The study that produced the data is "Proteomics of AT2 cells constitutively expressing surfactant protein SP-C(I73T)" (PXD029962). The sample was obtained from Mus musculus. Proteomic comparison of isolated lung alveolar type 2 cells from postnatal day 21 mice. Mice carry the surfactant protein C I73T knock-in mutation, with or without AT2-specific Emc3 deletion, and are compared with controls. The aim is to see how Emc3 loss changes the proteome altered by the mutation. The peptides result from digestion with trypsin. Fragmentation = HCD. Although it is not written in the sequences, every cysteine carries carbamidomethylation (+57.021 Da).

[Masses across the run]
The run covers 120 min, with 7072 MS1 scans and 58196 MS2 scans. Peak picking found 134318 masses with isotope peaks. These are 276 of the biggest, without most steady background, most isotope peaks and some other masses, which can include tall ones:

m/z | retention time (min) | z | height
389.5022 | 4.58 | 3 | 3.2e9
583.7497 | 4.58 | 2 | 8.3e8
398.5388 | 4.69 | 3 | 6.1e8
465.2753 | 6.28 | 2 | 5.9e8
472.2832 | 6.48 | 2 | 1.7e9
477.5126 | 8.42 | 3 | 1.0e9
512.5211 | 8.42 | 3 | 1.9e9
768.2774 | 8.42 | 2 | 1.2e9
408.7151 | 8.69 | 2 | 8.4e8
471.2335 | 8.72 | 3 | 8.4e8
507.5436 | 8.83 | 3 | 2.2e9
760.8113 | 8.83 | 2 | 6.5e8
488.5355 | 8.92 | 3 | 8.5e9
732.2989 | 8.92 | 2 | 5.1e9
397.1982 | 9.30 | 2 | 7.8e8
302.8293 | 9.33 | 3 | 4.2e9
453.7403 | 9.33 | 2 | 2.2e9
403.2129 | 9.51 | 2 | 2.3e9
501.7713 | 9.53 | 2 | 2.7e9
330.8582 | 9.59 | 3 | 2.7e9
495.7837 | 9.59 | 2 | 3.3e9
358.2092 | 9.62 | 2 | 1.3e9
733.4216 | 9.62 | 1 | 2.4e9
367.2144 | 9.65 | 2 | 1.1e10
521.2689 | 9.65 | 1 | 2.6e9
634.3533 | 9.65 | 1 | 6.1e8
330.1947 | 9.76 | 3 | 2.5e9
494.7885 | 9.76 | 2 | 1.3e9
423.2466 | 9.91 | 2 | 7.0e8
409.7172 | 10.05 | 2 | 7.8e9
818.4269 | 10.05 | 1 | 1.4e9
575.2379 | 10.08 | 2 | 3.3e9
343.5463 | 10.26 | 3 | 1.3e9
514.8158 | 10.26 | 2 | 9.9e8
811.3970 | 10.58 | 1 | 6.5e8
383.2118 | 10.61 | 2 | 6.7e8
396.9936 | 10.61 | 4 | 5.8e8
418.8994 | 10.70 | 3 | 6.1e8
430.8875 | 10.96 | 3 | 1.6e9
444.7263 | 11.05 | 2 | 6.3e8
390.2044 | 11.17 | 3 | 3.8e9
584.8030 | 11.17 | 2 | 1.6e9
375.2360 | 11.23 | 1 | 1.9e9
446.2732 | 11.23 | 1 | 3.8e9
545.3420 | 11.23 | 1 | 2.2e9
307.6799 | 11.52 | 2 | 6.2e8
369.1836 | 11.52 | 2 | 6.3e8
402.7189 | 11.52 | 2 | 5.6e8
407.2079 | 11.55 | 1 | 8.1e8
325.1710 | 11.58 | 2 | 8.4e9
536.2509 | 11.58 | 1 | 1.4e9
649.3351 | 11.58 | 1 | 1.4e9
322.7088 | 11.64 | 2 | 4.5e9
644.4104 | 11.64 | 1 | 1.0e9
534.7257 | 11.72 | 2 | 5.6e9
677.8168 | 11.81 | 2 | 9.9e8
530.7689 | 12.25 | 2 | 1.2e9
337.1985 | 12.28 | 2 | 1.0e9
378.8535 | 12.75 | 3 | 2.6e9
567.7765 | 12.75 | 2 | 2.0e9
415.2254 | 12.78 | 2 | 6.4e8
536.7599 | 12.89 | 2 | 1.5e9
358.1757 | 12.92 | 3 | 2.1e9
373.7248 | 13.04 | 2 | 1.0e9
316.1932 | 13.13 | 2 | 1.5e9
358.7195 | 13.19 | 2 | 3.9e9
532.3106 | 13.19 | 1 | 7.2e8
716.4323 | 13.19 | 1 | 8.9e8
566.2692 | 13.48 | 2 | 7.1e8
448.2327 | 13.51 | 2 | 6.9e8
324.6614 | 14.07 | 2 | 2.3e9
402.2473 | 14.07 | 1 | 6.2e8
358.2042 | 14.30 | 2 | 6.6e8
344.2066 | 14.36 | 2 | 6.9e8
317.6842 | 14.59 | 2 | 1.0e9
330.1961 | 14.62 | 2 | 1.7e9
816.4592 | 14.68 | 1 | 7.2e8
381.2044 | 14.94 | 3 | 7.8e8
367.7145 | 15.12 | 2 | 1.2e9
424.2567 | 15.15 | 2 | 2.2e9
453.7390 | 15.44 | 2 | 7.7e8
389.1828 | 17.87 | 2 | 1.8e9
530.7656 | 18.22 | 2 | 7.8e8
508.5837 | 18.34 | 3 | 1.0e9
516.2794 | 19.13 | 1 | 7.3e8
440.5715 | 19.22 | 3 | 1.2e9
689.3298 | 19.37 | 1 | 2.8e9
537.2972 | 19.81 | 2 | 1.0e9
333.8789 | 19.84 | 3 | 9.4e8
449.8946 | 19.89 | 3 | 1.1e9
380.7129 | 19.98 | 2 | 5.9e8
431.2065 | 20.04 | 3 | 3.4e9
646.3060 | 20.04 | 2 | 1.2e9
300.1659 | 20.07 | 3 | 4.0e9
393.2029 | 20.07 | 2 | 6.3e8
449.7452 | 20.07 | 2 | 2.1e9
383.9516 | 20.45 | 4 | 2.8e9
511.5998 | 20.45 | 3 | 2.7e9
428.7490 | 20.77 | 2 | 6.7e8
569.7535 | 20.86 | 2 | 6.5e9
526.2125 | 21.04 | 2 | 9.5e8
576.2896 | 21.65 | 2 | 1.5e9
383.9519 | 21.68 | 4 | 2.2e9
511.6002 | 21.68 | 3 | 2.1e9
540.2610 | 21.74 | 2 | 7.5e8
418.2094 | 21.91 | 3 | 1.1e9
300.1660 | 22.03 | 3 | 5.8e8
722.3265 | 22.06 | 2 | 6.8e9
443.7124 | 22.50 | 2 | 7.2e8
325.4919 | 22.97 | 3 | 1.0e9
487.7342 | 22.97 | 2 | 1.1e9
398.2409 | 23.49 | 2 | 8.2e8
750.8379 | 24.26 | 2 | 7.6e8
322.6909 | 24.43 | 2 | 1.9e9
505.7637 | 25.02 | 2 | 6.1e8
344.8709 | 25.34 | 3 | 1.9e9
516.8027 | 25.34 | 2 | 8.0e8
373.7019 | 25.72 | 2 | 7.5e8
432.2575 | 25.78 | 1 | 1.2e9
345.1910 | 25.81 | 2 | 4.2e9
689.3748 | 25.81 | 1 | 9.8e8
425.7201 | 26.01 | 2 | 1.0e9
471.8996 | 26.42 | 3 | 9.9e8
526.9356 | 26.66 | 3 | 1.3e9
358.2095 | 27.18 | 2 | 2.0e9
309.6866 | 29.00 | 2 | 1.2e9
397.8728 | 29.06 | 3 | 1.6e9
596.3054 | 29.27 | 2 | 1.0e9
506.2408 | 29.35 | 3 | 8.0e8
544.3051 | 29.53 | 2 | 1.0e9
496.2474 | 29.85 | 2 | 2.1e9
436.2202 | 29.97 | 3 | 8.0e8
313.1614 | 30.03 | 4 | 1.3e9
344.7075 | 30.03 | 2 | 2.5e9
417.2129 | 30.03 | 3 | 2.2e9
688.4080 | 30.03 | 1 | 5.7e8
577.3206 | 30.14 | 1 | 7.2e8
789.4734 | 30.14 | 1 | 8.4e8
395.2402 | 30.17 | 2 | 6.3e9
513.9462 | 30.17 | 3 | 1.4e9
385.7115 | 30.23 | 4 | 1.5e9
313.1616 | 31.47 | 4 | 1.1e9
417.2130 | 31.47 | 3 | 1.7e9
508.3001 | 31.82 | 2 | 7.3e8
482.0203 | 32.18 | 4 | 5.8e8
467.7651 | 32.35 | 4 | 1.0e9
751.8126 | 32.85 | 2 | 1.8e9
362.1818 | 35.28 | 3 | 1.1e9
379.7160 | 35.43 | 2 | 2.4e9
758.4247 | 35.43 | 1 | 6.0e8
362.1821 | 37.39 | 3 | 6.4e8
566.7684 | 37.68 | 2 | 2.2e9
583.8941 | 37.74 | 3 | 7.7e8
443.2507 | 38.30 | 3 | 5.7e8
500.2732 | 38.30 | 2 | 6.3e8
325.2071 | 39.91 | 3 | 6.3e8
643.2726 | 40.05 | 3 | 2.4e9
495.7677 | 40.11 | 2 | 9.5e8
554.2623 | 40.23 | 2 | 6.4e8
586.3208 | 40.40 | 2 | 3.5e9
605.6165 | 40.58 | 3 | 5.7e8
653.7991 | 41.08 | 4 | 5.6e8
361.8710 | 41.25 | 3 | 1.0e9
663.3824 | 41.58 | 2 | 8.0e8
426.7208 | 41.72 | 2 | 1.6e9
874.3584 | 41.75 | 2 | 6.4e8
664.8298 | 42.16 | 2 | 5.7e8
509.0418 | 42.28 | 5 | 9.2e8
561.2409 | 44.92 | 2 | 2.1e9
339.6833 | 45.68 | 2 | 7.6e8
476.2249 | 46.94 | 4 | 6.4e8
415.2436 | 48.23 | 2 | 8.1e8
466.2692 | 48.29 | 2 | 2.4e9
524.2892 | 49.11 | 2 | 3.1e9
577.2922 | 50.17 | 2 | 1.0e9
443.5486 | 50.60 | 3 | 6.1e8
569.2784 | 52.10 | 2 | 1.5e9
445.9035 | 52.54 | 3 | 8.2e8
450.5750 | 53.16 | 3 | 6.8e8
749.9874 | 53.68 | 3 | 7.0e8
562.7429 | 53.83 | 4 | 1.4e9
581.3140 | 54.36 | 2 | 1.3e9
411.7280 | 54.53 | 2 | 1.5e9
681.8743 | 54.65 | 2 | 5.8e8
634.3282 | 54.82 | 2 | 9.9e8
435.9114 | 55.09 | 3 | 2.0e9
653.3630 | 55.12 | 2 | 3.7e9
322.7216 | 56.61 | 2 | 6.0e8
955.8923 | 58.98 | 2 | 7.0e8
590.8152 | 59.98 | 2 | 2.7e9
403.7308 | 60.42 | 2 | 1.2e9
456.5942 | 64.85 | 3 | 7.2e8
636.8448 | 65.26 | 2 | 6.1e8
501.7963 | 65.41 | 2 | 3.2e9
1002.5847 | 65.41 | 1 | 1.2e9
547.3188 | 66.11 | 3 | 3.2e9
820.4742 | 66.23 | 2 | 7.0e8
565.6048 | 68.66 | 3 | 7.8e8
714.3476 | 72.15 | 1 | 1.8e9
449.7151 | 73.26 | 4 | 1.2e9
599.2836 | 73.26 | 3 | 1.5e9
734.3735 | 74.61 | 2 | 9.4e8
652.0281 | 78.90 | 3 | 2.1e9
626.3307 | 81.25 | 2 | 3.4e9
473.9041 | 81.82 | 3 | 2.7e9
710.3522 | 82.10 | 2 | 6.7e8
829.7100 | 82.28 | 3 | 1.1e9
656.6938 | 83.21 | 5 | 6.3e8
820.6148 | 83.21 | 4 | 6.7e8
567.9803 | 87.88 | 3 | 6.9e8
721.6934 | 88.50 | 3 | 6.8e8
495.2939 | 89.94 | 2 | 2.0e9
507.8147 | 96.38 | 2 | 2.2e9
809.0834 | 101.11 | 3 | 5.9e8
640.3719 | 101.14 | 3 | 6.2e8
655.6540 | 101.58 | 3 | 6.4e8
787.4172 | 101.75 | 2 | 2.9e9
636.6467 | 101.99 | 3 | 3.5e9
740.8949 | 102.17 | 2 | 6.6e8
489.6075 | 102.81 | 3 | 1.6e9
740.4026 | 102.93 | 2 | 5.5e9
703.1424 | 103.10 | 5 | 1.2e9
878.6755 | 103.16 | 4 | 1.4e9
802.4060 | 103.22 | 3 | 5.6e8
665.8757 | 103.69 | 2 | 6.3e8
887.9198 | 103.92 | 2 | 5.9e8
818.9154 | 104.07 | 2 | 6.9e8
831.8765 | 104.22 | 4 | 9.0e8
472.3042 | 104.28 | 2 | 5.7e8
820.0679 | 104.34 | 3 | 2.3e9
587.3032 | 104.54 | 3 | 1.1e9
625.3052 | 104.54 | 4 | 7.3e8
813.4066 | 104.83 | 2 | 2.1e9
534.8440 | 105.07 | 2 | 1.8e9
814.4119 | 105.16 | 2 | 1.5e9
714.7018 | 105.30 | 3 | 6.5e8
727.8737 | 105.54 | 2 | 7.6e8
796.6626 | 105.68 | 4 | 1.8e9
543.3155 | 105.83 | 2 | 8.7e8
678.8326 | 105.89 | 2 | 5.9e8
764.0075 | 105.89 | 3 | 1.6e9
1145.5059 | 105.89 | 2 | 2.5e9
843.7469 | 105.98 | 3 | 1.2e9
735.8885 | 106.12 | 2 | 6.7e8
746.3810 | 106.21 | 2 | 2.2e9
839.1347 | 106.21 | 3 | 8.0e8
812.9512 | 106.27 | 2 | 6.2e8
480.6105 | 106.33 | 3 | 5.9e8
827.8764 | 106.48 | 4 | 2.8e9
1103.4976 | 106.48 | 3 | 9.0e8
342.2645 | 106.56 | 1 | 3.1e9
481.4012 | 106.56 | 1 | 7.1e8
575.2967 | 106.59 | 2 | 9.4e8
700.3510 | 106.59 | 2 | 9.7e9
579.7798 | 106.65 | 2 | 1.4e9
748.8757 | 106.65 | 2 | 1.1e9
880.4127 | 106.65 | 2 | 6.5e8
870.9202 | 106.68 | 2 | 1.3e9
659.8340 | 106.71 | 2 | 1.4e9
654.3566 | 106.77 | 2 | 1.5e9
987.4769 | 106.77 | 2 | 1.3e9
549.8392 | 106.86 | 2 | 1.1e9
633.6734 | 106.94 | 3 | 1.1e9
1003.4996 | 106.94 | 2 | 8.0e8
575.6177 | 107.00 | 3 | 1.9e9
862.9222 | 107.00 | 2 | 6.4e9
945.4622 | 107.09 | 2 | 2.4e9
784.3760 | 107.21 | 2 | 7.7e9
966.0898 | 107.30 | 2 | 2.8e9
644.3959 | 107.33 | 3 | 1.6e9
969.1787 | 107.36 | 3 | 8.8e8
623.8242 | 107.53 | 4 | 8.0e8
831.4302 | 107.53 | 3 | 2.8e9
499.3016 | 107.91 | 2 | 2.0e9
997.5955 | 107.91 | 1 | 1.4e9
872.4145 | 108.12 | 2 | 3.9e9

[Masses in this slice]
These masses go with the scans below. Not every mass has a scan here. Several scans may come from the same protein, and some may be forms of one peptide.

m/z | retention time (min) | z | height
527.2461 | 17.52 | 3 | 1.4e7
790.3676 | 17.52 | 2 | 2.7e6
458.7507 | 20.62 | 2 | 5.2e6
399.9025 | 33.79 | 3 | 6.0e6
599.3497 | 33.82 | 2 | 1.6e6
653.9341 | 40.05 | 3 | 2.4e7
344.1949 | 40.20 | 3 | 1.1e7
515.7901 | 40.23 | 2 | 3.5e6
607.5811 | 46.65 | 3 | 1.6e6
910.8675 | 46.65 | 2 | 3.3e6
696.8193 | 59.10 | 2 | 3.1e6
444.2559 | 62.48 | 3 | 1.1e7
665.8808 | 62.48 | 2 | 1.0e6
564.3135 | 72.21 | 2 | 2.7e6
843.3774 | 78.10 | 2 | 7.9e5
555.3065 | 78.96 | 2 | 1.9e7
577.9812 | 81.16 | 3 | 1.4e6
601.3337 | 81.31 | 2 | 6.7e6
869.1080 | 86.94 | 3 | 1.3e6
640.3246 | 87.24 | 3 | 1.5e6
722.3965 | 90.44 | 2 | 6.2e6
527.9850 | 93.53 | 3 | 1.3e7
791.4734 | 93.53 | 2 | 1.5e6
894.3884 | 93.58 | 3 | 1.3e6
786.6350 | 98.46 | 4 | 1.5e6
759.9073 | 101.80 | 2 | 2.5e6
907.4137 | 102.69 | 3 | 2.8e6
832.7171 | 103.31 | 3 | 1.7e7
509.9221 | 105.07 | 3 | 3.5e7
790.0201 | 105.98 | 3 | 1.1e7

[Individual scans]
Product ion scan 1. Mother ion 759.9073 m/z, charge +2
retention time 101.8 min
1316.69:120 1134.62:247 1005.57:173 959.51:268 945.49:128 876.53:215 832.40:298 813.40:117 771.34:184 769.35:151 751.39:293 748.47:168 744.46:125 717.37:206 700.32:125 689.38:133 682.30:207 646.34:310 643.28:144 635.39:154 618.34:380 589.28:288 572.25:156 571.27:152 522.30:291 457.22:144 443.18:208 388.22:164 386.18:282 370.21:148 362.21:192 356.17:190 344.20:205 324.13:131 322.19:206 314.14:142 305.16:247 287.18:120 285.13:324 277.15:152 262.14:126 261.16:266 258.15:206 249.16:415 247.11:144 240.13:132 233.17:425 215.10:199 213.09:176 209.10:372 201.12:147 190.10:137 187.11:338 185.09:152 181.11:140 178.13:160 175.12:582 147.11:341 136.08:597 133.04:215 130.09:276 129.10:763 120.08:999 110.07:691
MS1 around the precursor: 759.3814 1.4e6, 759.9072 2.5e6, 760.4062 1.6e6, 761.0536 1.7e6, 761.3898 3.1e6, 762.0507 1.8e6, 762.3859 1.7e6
Best match: NNREEQIISLFR, probability 99%
Fragment annotation: 120.08 imm F; 175.12 y1; 305.16 y2-17; 322.19 y2; 522.30 y4; 635.39 y5; 643.28 b5; 748.47 y6; 751.39 p-17^2; 771.34 b6; 876.53 y7; 1005.57 y8; 1134.62 y9

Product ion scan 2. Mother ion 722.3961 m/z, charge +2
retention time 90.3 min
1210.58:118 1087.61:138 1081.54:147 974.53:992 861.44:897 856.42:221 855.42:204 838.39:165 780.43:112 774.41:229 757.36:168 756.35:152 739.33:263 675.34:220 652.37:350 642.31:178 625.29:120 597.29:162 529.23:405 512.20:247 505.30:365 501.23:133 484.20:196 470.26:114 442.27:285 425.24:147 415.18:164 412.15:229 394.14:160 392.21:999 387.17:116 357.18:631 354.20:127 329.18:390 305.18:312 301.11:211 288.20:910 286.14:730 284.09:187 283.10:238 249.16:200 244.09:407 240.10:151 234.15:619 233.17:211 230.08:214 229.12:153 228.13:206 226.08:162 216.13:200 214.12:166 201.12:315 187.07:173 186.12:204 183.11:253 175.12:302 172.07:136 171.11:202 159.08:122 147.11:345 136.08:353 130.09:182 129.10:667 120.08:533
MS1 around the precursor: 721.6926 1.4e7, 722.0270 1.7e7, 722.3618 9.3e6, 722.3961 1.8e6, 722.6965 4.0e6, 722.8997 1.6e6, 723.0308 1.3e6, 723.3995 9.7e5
Best match: LGDAILSVNGTDLR, probability 99%
Fragment annotation: 171.11 b2; 175.12 y1; 244.09 GDA internal; 286.14 b3; 288.20 y2; 329.18 a4; 357.18 b4; 442.27 a5; 470.26 b5; 652.37 b7-18; 675.34 y6; 774.41 y7; 861.44 y8; 974.53 y9; 1087.61 y10
Probably co-isolated: LGEDNINVVEGNEQFISASK [z=3] - 147.11 y1; 234.15 y2; 305.18 y3; 392.21 y4; 415.18 b4; 505.30 y5; 529.23 b5; 642.31 b6; 756.35 b7; 780.43 y7; 855.42 b8

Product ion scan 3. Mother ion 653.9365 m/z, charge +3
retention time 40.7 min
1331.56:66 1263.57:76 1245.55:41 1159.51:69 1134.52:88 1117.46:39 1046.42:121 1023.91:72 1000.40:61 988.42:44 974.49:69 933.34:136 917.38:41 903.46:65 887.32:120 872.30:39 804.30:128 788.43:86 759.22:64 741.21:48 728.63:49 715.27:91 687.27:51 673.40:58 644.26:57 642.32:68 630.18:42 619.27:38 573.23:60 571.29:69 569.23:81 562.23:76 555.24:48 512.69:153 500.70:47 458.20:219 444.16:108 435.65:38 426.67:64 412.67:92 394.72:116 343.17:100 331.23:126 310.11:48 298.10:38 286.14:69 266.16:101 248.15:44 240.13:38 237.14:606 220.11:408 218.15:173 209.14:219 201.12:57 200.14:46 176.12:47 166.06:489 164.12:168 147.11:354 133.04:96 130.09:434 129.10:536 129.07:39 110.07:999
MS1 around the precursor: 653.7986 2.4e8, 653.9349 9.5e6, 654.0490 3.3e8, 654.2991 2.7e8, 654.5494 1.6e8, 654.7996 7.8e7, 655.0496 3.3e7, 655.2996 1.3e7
Best match: no confident match
Some peaks fit a peptide that may have been co-isolated: VHKECCHGDLLECADDRADLAK [z=4] - 147.11 y1; 218.15 y2; 237.14 b2; 331.23 y3; 673.40 y6; 788.43 y7; 903.46 y8; 974.49 y9; 1134.52 y10; 1263.57 y11

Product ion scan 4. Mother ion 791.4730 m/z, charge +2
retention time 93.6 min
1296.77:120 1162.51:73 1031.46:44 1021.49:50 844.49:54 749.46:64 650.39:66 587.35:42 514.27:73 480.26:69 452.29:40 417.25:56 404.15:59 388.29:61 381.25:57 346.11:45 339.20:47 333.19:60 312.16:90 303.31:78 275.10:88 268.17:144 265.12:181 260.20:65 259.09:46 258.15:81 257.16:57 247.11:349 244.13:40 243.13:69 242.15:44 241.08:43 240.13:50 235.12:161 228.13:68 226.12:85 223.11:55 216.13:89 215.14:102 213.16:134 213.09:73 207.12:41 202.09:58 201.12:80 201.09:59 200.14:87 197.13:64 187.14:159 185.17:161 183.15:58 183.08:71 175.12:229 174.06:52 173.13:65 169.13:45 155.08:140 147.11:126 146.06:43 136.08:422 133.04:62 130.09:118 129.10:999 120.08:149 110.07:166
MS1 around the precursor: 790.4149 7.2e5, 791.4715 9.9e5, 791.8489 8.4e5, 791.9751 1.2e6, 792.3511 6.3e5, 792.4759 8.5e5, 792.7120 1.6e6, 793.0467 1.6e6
Best match: ASKPGLLASVAAVAAQK, probability 90%
Fragment annotation: 129.10 y1-18; 130.09 y1-17; 147.11 y1; 257.16 y2-18; 258.15 y2-17; 417.25 y4; 587.35 y6; 650.39 b7-17; 844.49 y9

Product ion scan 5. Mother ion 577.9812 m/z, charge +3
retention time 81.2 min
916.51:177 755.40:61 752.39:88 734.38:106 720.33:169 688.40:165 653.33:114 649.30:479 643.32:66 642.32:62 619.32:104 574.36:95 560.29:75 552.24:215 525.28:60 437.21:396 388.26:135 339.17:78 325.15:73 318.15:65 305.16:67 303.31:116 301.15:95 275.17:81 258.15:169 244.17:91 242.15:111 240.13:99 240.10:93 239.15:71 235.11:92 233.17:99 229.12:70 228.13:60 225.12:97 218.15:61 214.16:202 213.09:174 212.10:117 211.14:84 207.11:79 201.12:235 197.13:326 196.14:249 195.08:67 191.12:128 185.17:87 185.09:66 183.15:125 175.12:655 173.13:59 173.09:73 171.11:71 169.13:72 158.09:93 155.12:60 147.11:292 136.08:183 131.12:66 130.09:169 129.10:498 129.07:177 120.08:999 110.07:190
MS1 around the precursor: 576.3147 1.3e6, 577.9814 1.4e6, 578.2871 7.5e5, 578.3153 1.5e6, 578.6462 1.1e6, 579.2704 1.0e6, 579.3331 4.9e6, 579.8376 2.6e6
Best match: QEKRPLFLAPDFDR, probability 90%
Fragment annotation: 120.08 imm F; 158.09 y1-17; 175.12 y1; 185.09 b3-17^2; 240.10 b2-18; 325.15 y5^2; 437.21 y3; 525.28 b4-17; 552.24 y4; 649.30 y5; 720.33 y6

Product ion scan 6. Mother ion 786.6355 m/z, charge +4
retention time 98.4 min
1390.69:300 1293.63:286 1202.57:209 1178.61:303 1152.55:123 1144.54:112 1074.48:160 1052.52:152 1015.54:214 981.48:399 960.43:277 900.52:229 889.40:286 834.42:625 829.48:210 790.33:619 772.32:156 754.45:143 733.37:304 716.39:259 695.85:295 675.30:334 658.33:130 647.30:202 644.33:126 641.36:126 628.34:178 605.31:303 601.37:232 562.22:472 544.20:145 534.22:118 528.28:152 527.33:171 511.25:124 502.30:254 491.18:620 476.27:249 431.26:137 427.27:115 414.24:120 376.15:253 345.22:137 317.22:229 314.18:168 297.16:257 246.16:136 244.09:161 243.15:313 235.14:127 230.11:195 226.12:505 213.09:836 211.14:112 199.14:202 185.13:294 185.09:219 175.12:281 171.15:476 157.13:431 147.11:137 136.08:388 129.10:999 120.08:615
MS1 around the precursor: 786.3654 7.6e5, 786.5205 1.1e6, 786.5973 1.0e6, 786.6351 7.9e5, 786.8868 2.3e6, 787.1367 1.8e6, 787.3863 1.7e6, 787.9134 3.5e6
Best match: VVPKGEDKEMDIYVSSQDAAFTQEMVAR, probability 90%
Fragment annotation: 120.08 imm F; 136.08 imm Y; 171.15 a2; 175.12 y1; 199.14 b2; 246.16 y2; 345.22 y3; 476.27 y4; 605.31 y5; 733.37 y6; 834.42 y7; 981.48 y8; 1052.52 y9

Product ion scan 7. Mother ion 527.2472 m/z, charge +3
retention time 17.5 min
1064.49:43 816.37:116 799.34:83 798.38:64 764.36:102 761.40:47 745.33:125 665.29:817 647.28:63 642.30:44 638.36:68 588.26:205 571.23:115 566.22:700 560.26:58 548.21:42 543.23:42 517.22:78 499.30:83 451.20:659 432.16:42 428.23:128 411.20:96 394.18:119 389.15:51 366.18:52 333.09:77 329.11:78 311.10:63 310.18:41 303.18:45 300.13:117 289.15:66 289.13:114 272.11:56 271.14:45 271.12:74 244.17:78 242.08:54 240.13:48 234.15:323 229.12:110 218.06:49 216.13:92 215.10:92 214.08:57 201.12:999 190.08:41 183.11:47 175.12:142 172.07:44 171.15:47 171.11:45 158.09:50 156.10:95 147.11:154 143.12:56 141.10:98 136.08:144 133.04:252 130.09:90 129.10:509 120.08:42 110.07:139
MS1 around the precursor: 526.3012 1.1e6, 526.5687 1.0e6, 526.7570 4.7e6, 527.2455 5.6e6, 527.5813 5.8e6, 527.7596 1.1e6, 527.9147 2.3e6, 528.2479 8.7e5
Best match: DICKGGNAVVDGCSK, probability 99%
Fragment annotation: 129.10 y1-18; 130.09 y1-17; 133.04 imm C(cam); 143.12 AV-28 internal; 147.11 y1; 171.11 AV internal; 172.07 GN internal; 201.12 a2; 215.10 VD internal; 216.13 y2-18; 218.06 GC internal; 229.12 b2; 234.15 y2; 289.13 CK internal; 300.13 GGNA internal; 333.09 DGC internal; 389.15 b3; 394.18 y3; 432.16 VDGC internal; 451.20 y4; 548.21 y5-18; 566.22 y5; 647.28 y6-18; 665.29 y6; 745.33 b7; 764.36 y7; 799.34 b8-17; 816.37 b8

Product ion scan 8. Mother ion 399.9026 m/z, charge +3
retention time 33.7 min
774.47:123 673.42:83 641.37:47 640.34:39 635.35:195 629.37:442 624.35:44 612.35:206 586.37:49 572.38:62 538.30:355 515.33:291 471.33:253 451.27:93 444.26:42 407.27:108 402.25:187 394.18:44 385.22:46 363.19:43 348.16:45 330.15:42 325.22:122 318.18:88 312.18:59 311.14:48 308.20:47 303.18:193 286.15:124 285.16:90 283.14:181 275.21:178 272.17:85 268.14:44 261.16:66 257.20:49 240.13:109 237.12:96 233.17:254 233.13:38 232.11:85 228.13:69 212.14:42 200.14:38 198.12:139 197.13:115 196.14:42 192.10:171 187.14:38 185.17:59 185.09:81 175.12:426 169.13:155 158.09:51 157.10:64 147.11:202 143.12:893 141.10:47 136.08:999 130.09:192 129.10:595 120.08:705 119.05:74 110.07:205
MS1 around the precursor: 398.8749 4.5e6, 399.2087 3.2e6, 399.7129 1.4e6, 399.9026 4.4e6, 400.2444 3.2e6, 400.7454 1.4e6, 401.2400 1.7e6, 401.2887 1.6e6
Best match: IFYTTTPVKK, probability 99%
Fragment annotation: 120.08 imm F; 129.10 y1-18; 130.09 y1-17; 136.08 imm Y; 147.11 y1; 233.17 a2; 257.20 y2-18; 261.16 b2; 275.21 y2; 325.22 PVK internal; 471.33 y4; 572.38 y5; 673.42 y6; 774.47 y7

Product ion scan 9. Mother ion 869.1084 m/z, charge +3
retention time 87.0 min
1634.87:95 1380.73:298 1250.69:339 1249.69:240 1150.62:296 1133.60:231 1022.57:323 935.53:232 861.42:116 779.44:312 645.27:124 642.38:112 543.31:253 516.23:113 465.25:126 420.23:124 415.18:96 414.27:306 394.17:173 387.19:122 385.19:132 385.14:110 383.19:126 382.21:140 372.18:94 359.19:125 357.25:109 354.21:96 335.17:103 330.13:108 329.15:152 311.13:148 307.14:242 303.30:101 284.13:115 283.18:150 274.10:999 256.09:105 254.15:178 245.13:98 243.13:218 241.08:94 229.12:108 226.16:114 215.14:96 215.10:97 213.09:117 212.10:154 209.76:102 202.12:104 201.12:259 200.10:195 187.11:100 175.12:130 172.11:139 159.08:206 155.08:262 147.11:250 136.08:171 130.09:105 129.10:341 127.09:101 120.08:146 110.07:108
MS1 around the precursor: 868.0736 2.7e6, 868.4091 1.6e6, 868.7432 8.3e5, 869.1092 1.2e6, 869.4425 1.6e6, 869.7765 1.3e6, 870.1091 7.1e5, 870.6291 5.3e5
Best match: TGDLEEAQAGPGVMVQSGVHVEGPLK, probability 99%
Fragment annotation: 110.07 imm H; 127.09 GP-28 internal; 129.10 y1-18; 130.09 y1-17; 147.11 y1; 155.08 GP internal; 159.08 b2; 172.11 AQ-28 internal; 200.10 AQ internal; 201.12 DL-28 internal; 212.10 GPG internal; 215.14 LE-28 internal; 229.12 DL internal; 243.13 LE internal; 254.15 PGV internal; 256.09 b3-18; 274.10 b3; 284.13 EGP internal; 311.13 EAQ-18 internal; 329.15 EAQ internal; 330.13 EEA internal; 357.25 y3; 359.19 a4; 372.18 LEE internal; 383.19 VEGP internal; 385.19 PGVM internal; 387.19 b4; 414.27 y4; 415.18 GDLE internal; 465.25 VHVE internal; 516.23 b5; 543.31 y5; 642.38 y6; 645.27 b6; 779.44 y7; 935.53 y9; 1022.57 y10; 1133.60 y11-17; 1150.62 y11; 1249.69 y12; 1250.69 y12 iso1; 1380.73 y13

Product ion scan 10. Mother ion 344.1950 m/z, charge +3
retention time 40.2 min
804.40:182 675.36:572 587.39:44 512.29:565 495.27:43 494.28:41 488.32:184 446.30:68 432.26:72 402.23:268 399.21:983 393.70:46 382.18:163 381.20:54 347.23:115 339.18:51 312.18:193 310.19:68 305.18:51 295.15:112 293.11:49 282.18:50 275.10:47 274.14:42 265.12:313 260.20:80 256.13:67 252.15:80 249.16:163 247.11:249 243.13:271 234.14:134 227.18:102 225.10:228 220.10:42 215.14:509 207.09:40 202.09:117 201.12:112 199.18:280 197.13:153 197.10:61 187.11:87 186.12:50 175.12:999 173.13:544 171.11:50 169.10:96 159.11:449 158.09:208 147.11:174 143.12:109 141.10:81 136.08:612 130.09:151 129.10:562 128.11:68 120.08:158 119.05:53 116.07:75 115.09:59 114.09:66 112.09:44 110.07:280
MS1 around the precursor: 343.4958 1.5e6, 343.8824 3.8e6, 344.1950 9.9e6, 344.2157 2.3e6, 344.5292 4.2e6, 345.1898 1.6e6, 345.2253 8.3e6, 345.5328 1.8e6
Best match: ILEYISHR, probability 99%
Fragment annotation: 110.07 imm H; 112.09 imm R-17; 136.08 imm Y; 158.09 y1-17; 173.13 IS-28 internal; 175.12 y1; 197.10 SH-28 internal; 199.18 a2; 201.12 IS internal; 207.09 SH-18 internal; 215.14 LE-28 internal; 225.10 SH internal; 227.18 b2; 243.13 LE internal; 265.12 EY-28 internal; 275.10 EY-18 internal; 293.11 EY internal; 295.15 y2-17; 312.18 y2; 381.20 y3-18; 382.18 y3-17; 393.70 y6-18^2; 399.21 y3; 494.28 y4-18; 495.27 y4-17; 512.29 y4; 675.36 y5; 804.40 y6

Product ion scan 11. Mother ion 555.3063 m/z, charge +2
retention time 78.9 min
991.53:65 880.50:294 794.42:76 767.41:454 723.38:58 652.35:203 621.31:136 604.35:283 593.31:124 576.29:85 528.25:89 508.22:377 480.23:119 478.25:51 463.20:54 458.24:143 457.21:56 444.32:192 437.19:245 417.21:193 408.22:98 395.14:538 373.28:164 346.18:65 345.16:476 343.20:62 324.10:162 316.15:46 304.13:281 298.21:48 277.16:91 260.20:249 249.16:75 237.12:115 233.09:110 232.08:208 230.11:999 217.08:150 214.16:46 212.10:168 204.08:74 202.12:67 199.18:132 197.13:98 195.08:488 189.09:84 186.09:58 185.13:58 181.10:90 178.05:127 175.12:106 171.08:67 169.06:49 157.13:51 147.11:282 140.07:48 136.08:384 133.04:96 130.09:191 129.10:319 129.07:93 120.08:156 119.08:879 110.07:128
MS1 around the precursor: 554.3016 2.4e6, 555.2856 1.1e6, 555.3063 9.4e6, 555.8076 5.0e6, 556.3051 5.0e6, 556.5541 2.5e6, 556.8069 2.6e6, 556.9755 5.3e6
Best match: TQIYCALLK, probability 99%
Fragment annotation: 129.10 y1-18; 130.09 y1-17; 133.04 imm C(cam); 136.08 imm Y; 147.11 y1; 202.12 a2; 212.10 b2-18; 230.11 b2; 260.20 y2; 298.21 ALL internal; 343.20 b3; 345.16 CAL internal; 373.28 y3; 395.14 YCA internal; 437.19 IYC internal; 444.32 y4; 458.24 CALL internal; 508.22 IYCA internal; 604.35 y5; 767.41 y6; 880.50 y7; 991.53 y8-17
Probably co-isolated: TDVAAPFGGFK [z=2] - 217.08 b2; 316.15 b3; 408.22 y4; 652.35 y6; 723.38 y7; 794.42 y8

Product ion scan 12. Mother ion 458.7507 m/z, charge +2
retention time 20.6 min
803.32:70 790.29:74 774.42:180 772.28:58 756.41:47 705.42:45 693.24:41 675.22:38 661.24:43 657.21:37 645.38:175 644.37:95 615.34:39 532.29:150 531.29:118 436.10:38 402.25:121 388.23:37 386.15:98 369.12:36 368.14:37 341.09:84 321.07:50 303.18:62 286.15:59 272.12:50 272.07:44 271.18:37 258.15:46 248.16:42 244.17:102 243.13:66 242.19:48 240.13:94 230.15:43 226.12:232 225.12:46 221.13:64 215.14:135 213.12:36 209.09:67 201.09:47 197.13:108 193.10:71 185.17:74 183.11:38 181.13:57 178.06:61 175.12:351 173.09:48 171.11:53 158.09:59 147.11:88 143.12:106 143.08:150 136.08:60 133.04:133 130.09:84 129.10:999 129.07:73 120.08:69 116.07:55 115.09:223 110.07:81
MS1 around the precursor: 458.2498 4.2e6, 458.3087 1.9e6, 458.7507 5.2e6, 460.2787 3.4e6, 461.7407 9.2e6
Best match: unassigned

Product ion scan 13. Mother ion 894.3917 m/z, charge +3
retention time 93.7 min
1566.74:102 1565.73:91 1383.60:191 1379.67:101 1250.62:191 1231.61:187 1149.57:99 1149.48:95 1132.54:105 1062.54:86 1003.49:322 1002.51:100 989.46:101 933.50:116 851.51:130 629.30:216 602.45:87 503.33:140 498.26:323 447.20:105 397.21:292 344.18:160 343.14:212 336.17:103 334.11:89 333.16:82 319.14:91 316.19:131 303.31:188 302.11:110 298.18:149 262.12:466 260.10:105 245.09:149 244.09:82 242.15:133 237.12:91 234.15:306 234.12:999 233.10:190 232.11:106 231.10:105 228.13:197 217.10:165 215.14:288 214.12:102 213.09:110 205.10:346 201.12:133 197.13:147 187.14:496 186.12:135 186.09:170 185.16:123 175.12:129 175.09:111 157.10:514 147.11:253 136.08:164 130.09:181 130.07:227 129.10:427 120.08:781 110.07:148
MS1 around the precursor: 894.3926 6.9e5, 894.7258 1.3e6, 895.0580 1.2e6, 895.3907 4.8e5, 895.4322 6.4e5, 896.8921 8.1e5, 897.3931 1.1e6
Best match: NFGQLSMDPNGHSFCSSSVMTYSK, probability 90%
Fragment annotation: 110.07 imm H; 120.08 imm F; 129.10 y1-18; 130.09 y1-17; 136.08 imm Y; 147.11 y1; 234.12 a2; 234.15 y2; 245.09 b2-17; 262.12 b2; 302.11 b3-17; 319.14 b3; 333.16 FGQ internal; 334.11 SMD internal; 397.21 y3; 447.20 b4; 498.26 y4; 629.30 y5; 989.46 y9; 1149.48 y10; 1383.60 y12

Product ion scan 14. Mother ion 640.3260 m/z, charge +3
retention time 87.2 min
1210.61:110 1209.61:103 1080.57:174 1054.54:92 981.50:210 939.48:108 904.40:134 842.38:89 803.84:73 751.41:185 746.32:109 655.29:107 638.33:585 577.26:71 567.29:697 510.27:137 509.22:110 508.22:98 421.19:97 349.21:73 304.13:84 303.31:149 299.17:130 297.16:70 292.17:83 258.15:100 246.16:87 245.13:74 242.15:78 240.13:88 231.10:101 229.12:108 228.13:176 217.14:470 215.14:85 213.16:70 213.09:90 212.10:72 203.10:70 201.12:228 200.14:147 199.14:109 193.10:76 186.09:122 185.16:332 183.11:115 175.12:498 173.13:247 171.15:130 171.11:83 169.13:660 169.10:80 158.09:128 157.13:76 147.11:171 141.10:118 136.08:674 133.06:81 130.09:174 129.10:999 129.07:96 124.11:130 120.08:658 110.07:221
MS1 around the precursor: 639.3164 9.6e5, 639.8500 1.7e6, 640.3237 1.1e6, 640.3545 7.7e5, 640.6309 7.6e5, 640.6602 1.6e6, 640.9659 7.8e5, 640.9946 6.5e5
Best match: IMSSYKEVTELAGYTAR, probability 99%
Fragment annotation: 136.08 imm Y; 158.09 y1-17; 175.12 y1; 217.14 a2; 242.15 LAG internal; 245.13 b2; 246.16 y2; 510.27 y4; 567.29 y5; 638.33 y6; 751.41 y7; 981.50 y9; 1080.57 y10; 1209.61 y11; 1210.61 y11 iso1

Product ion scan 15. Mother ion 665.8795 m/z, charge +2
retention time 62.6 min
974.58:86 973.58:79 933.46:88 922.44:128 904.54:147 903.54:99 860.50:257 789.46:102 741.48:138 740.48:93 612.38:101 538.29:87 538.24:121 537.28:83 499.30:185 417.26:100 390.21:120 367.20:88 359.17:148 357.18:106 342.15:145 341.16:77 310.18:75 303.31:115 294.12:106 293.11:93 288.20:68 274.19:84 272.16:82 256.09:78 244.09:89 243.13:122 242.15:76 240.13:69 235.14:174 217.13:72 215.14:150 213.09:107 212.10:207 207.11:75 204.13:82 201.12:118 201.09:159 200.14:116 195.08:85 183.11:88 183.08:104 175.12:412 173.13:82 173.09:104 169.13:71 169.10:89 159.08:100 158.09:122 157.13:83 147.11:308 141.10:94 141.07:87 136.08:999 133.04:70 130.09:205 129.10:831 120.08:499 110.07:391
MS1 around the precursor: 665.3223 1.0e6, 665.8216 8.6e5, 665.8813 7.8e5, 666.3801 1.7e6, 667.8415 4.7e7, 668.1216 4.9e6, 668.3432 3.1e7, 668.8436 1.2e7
Best match: LENAYKIPNLR, probability 99%
Fragment annotation: 136.08 imm Y; 158.09 y1-17; 175.12 y1; 215.14 a2; 243.13 b2; 288.20 y2; 357.18 b3; 499.30 y4; 612.38 y5; 740.48 y6; 903.54 y7; 974.58 y8

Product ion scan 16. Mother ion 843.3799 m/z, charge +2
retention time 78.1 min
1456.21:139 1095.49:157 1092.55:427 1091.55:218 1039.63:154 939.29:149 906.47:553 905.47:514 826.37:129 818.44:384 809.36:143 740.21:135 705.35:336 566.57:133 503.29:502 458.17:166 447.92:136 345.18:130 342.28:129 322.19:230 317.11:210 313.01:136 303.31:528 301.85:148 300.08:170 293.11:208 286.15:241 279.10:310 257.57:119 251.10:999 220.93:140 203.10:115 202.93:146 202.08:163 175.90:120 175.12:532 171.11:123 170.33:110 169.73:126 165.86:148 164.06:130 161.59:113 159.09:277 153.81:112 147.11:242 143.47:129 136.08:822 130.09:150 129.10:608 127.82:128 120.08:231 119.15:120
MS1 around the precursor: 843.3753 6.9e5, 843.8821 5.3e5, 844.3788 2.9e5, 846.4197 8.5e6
Best match: DYSNDWSLSDTVQR, probability 95%
Fragment annotation: 136.08 imm Y; 159.09 imm W; 175.12 y1; 202.08 SN internal; 251.10 a2; 279.10 b2; 286.15 y2-17; 317.11 SND internal; 503.29 y4; 705.35 y6; 818.44 y7; 905.47 y8; 906.47 y8 iso1; 1091.55 y9

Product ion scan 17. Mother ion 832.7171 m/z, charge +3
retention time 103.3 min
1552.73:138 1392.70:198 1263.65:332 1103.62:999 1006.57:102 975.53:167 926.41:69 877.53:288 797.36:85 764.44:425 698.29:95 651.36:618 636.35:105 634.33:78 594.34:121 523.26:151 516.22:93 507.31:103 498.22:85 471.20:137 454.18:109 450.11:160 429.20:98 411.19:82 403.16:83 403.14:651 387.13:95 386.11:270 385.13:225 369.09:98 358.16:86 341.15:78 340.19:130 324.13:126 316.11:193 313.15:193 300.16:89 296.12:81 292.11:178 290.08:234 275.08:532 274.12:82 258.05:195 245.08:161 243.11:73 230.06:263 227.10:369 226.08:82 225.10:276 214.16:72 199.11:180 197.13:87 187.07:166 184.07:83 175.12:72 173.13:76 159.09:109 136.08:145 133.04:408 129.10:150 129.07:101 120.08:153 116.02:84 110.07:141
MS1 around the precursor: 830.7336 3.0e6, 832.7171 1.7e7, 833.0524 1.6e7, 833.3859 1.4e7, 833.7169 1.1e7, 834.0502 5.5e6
Best match: CNQIADELCECPELLGSGFRK, probability 99%
Fragment annotation: 120.08 imm F; 129.10 y1-18; 133.04 a1; 187.07 AD internal; 199.11 PE-28 internal; 227.10 PE internal; 243.11 NQ internal; 245.08 DE internal; 258.05 b2-17; 274.12 LC internal; 275.08 b2; 290.08 CE internal; 300.16 IAD internal; 316.11 ADE internal; 340.19 PEL internal; 358.16 DEL internal; 385.13 b3-18; 386.11 b3-17; 387.13 ECP internal; 403.14 b3; 403.16 ELC internal; 429.20 IADE internal; 450.11 CEC internal; 498.22 b4-18; 507.31 y4; 516.22 b4; 594.34 y5; 634.33 y6-17; 651.36 y6; 764.44 y7; 877.53 y8; 926.41 b8-18; 1006.57 y9; 1103.62 y10; 1263.65 y11; 1392.70 y12; 1552.73 y13

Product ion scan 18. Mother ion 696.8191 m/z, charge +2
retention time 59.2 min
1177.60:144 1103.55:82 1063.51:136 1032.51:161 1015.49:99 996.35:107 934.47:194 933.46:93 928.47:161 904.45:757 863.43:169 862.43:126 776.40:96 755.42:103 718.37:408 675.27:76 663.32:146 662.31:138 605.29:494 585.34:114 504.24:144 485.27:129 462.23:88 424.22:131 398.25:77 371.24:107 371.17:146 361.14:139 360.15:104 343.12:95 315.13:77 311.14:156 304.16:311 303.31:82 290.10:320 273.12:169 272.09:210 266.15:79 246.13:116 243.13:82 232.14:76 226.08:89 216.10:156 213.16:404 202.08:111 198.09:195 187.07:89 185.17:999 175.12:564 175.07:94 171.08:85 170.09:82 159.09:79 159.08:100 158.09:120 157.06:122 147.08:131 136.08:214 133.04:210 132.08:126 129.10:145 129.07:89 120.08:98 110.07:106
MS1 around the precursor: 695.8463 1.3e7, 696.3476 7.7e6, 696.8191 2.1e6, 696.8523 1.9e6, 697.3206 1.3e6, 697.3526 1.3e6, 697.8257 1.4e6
Best match: SSDAQWLTAEER, probability 90%
Fragment annotation: 147.08 a2; 157.06 b2-18; 158.09 y1-17; 159.09 imm W; 175.07 b2; 175.12 y1; 272.09 b3-18; 290.10 b3; 304.16 y2; 315.13 DAQ internal; 343.12 b4-18; 361.14 b4; 504.24 y4; 605.29 y5; 675.27 b6; 718.37 y6; 904.45 y7; 1015.49 y8-17; 1032.51 y8; 1103.55 y9
Probably co-isolated: QSLEASLAETEGR [z=2] - 216.10 b2; 232.14 y2; 462.23 y4; 662.31 y6; 862.43 y8; 933.46 y9

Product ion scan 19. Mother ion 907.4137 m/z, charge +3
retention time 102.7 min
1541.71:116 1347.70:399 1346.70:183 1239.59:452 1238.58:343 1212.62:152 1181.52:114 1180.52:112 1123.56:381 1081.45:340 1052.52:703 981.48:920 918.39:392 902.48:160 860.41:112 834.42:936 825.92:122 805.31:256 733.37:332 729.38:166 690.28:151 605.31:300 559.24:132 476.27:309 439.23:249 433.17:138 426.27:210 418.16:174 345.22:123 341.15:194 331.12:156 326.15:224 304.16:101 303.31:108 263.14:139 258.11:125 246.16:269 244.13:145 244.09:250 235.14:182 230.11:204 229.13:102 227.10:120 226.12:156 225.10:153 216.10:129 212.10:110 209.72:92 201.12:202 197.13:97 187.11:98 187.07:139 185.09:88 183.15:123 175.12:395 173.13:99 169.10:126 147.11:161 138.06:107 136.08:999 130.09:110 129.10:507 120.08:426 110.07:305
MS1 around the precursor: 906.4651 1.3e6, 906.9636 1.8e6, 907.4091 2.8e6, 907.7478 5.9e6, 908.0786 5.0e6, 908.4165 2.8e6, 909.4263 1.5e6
Against scan 6, the neutral mass is about 423.29 Da lighter. The peaks in common include that scan's y2, y3, y4, y5, y6, y7, y8 and y9.
Best match: GEDKEMDIYVSSQDAAFTQEMVAR, probability 99%
Fragment annotation: 120.08 imm F; 136.08 imm Y; 169.10 VS-18 internal; 175.12 y1; 187.07 b2; 187.11 VS internal; 212.10 TQ-18 internal; 216.10 SQ internal; 229.13 y2-17; 230.11 TQ internal; 235.14 YV-28 internal; 244.09 QD internal; 244.13 DK internal; 246.16 y2; 258.11 QE internal; 263.14 YV internal; 331.12 SQD internal; 345.22 y3; 418.16 SSQD internal; 476.27 y4; 559.24 b5; 605.31 y5; 690.28 b6; 733.37 y6; 805.31 b7; 834.42 y7; 918.39 b8; 981.48 y8; 1052.52 y9; 1081.45 b9; 1123.56 y10; 1180.52 b10; 1181.52 b10 iso1; 1238.58 y11; 1239.59 y11 iso1

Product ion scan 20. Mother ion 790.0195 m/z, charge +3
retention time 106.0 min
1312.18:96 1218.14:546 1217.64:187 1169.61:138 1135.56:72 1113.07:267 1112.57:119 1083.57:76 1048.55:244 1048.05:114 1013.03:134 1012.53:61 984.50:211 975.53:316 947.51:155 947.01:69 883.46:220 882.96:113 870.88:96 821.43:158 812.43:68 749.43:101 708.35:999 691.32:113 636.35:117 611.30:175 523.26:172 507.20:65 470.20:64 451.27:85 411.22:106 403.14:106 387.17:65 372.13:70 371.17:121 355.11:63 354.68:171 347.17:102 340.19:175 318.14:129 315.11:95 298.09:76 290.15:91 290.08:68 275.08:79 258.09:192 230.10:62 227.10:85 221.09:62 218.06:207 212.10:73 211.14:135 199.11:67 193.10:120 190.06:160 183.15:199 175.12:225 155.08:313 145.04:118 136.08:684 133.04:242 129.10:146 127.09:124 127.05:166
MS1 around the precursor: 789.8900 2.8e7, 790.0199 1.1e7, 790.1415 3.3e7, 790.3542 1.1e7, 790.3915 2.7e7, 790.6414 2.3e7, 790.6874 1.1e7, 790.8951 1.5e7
Relative to scan 17, the neutral mass is about 128.09 Da lighter. The peaks in common include scan 17's b2 and b3. Shifted by that mass: scan 17's y6 to 523.26 (y5 here), y7 to 636.35 (y6 here), y8 to 749.43 (y7 here), y10 to 975.53 (y9 here), y11 to 1135.56 (y10 here).
Best match: CNQIADELCECPELLGSGFR, probability 90%
Fragment annotation: 133.04 a1; 175.12 y1; 275.08 b2; 403.14 b3; 523.26 y5; 636.35 y6; 749.43 y7; 975.53 y9; 1135.56 y10
Probably co-isolated: CGPGYSTPLEAMKGPREEIVYLPCIYR [z=4] - 218.06 b2; 315.11 b3; 372.13 b4; 451.27 y3; 611.30 y4; 708.35 y5; 821.43 y6; 984.50 y7; 1083.57 y8

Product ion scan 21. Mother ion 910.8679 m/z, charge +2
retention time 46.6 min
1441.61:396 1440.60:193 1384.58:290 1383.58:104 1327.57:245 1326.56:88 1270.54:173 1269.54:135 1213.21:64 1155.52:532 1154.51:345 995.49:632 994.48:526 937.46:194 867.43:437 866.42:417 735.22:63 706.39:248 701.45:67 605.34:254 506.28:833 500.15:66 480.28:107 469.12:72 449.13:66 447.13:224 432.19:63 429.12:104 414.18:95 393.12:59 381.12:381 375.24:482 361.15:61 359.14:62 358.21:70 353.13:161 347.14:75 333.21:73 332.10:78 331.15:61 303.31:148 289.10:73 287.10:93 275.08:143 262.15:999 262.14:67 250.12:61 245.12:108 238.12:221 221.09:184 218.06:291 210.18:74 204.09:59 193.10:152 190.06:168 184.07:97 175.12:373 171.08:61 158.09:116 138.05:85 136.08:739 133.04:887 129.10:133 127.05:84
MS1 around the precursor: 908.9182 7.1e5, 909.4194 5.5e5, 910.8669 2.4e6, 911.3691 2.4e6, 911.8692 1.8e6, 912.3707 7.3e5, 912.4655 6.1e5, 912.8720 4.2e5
Best match: YGCGGGDCGACTVMISR, probability 99%
Fragment annotation: 133.04 imm C(cam); 136.08 imm Y; 158.09 y1-17; 175.12 y1; 190.06 GC-28 internal; 193.10 a2; 218.06 GC internal; 221.09 b2; 245.12 y2-17; 262.15 y2; 275.08 GCG internal; 287.10 GGGD internal; 289.10 CGA internal; 332.10 GCGG internal; 353.13 a3; 358.21 y3-17; 361.15 CTV internal; 375.24 y3; 381.12 b3; 432.19 ACTV internal; 449.13 CGAC internal; 506.28 y4; 605.34 y5; 706.39 y6; 866.42 y7; 867.43 y7 iso1; 937.46 y8; 994.48 y9; 995.49 y9 iso1; 1154.51 y10; 1269.54 y11; 1326.56 y12; 1383.58 y13; 1440.60 y14

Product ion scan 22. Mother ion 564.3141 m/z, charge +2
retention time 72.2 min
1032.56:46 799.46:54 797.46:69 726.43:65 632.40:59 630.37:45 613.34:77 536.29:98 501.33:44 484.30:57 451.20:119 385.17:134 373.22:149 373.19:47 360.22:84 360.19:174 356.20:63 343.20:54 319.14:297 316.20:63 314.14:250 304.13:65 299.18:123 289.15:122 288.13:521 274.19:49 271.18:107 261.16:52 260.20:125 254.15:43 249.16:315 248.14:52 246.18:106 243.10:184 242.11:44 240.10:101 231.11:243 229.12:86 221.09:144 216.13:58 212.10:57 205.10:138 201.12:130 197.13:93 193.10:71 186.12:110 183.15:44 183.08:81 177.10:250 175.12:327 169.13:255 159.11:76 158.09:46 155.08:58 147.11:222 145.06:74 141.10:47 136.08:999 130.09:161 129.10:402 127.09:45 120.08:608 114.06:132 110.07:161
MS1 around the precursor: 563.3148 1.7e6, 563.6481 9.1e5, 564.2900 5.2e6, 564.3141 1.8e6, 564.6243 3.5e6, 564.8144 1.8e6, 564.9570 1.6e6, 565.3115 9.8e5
Best match: (ac)-AEAALEAVRR, probability 99%
Fragment annotation: 114.06 b1; 158.09 y1-17; 175.12 y1; 243.10 b2; 314.14 b3; 385.17 b4; 484.30 y4-17; 501.33 y4; 613.34 y5-17; 630.37 y5; 726.43 y6-17; 797.46 y7-17

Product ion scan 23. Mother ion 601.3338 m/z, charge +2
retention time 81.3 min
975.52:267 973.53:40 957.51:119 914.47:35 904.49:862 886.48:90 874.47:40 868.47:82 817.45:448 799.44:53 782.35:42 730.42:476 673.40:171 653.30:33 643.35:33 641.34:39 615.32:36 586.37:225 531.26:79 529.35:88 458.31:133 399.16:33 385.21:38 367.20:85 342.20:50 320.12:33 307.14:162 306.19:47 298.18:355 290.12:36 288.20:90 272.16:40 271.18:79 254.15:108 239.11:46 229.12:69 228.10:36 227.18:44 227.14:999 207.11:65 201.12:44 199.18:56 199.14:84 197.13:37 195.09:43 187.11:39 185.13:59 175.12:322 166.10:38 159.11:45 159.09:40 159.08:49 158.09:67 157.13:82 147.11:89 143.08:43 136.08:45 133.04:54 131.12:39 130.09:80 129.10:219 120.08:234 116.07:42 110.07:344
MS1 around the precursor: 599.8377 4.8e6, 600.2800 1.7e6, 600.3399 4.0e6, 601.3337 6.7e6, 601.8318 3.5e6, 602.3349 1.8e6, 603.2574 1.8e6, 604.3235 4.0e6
Best match: (ac)-ALASSGSGAGLLR, probability 99%
Fragment annotation: 157.13 LA-28 internal; 158.09 y1-17; 159.08 AS internal; 175.12 y1; 185.13 LA internal; 199.14 a2; 199.18 LL-28 internal; 227.14 b2; 227.18 LL internal; 254.15 LAS-18 internal; 271.18 y2-17; 272.16 LAS internal; 288.20 y2; 298.18 b3; 367.20 b4-18; 385.21 b4; 458.31 y4; 529.35 y5; 586.37 y6; 673.40 y7; 730.42 y8; 799.44 y9-18; 817.45 y9; 886.48 y10-18; 904.49 y10; 914.47 b11; 957.51 y11-18; 975.52 y11

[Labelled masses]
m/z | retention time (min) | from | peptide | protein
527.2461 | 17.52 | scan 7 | DICKGGNAVVDGCSK | Gclc
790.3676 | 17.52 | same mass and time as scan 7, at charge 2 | DICKGGNAVVDGCSK | Gclc
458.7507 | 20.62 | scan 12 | unknown | -
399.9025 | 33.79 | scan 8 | IFYTTTPVKK | Lactb2
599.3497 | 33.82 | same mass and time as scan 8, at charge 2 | IFYTTTPVKK | Lactb2
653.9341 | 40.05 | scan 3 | unknown | -
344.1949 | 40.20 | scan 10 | ILEYISHR | Lactb2
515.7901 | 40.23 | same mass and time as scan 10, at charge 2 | ILEYISHR | Lactb2
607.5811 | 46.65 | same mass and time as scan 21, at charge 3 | YGCGGGDCGACTVMISR | Aox3
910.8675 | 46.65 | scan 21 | YGCGGGDCGACTVMISR | Aox3
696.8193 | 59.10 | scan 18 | SSDAQWLTAEER | Pcbd2
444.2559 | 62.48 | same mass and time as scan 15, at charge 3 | LENAYKIPNLR | Aox3
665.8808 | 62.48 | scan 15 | LENAYKIPNLR | Aox3
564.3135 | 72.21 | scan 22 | (ac)-AEAALEAVRR | Jmjd7
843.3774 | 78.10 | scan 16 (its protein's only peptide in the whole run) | DYSNDWSLSDTVQR | Vipas39 (rests on one peptide)
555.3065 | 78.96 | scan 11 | TQIYCALLK | Aox3
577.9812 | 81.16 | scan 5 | QEKRPLFLAPDFDR | Hacd3
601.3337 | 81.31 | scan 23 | (ac)-ALASSGSGAGLLR | Hddc2
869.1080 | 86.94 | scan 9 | TGDLEEAQAGPGVMVQSGVHVEGPLK | Abcd1
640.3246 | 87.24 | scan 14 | IMSSYKEVTELAGYTAR | Abcd1
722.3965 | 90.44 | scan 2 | LGDAILSVNGTDLR | Sntb2
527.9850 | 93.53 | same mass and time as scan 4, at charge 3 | ASKPGLLASVAAVAAQK | Aox3
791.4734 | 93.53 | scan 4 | ASKPGLLASVAAVAAQK | Aox3
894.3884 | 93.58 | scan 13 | NFGQLSMDPNGHSFCSSSVMTYSK | Mlf1
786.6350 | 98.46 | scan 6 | VVPKGEDKEMDIYVSSQDAAFTQEMVAR | Aox3
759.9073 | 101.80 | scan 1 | NNREEQIISLFR | Lactb2
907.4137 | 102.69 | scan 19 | GEDKEMDIYVSSQDAAFTQEMVAR | Aox3
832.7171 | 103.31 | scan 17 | CNQIADELCECPELLGSGFRK | Gclc
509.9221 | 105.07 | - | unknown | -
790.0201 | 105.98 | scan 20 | CNQIADELCECPELLGSGFR | Gclc

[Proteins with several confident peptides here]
- Scans 1, 8 and 10: 3 peptides of Endoribonuclease LACTB2 (Lactb2, Q99KR3). These scans cover residues 210-229 and 274-283 of its 288 residues.
- Scans 4, 6, 11, 15, 19 and 21: 6 peptides of Aldehyde oxidase 3 (Aox3, G3X982). These scans cover residues 45-61, 331-339, 756-783, 807-823 and 890-900 of its 1335 residues.
- Scans 7, 17 and 20: 3 peptides of Glutamate--cysteine ligase catalytic subunit (Gclc, P97494). These scans cover residues 489-503 and 605-625 of its 637 residues.
- Scans 9 and 14: 2 peptides of ATP-binding cassette sub-family D member 1 (Abcd1, P48410). These scans cover residues 402-418 and 437-462 of its 736 residues.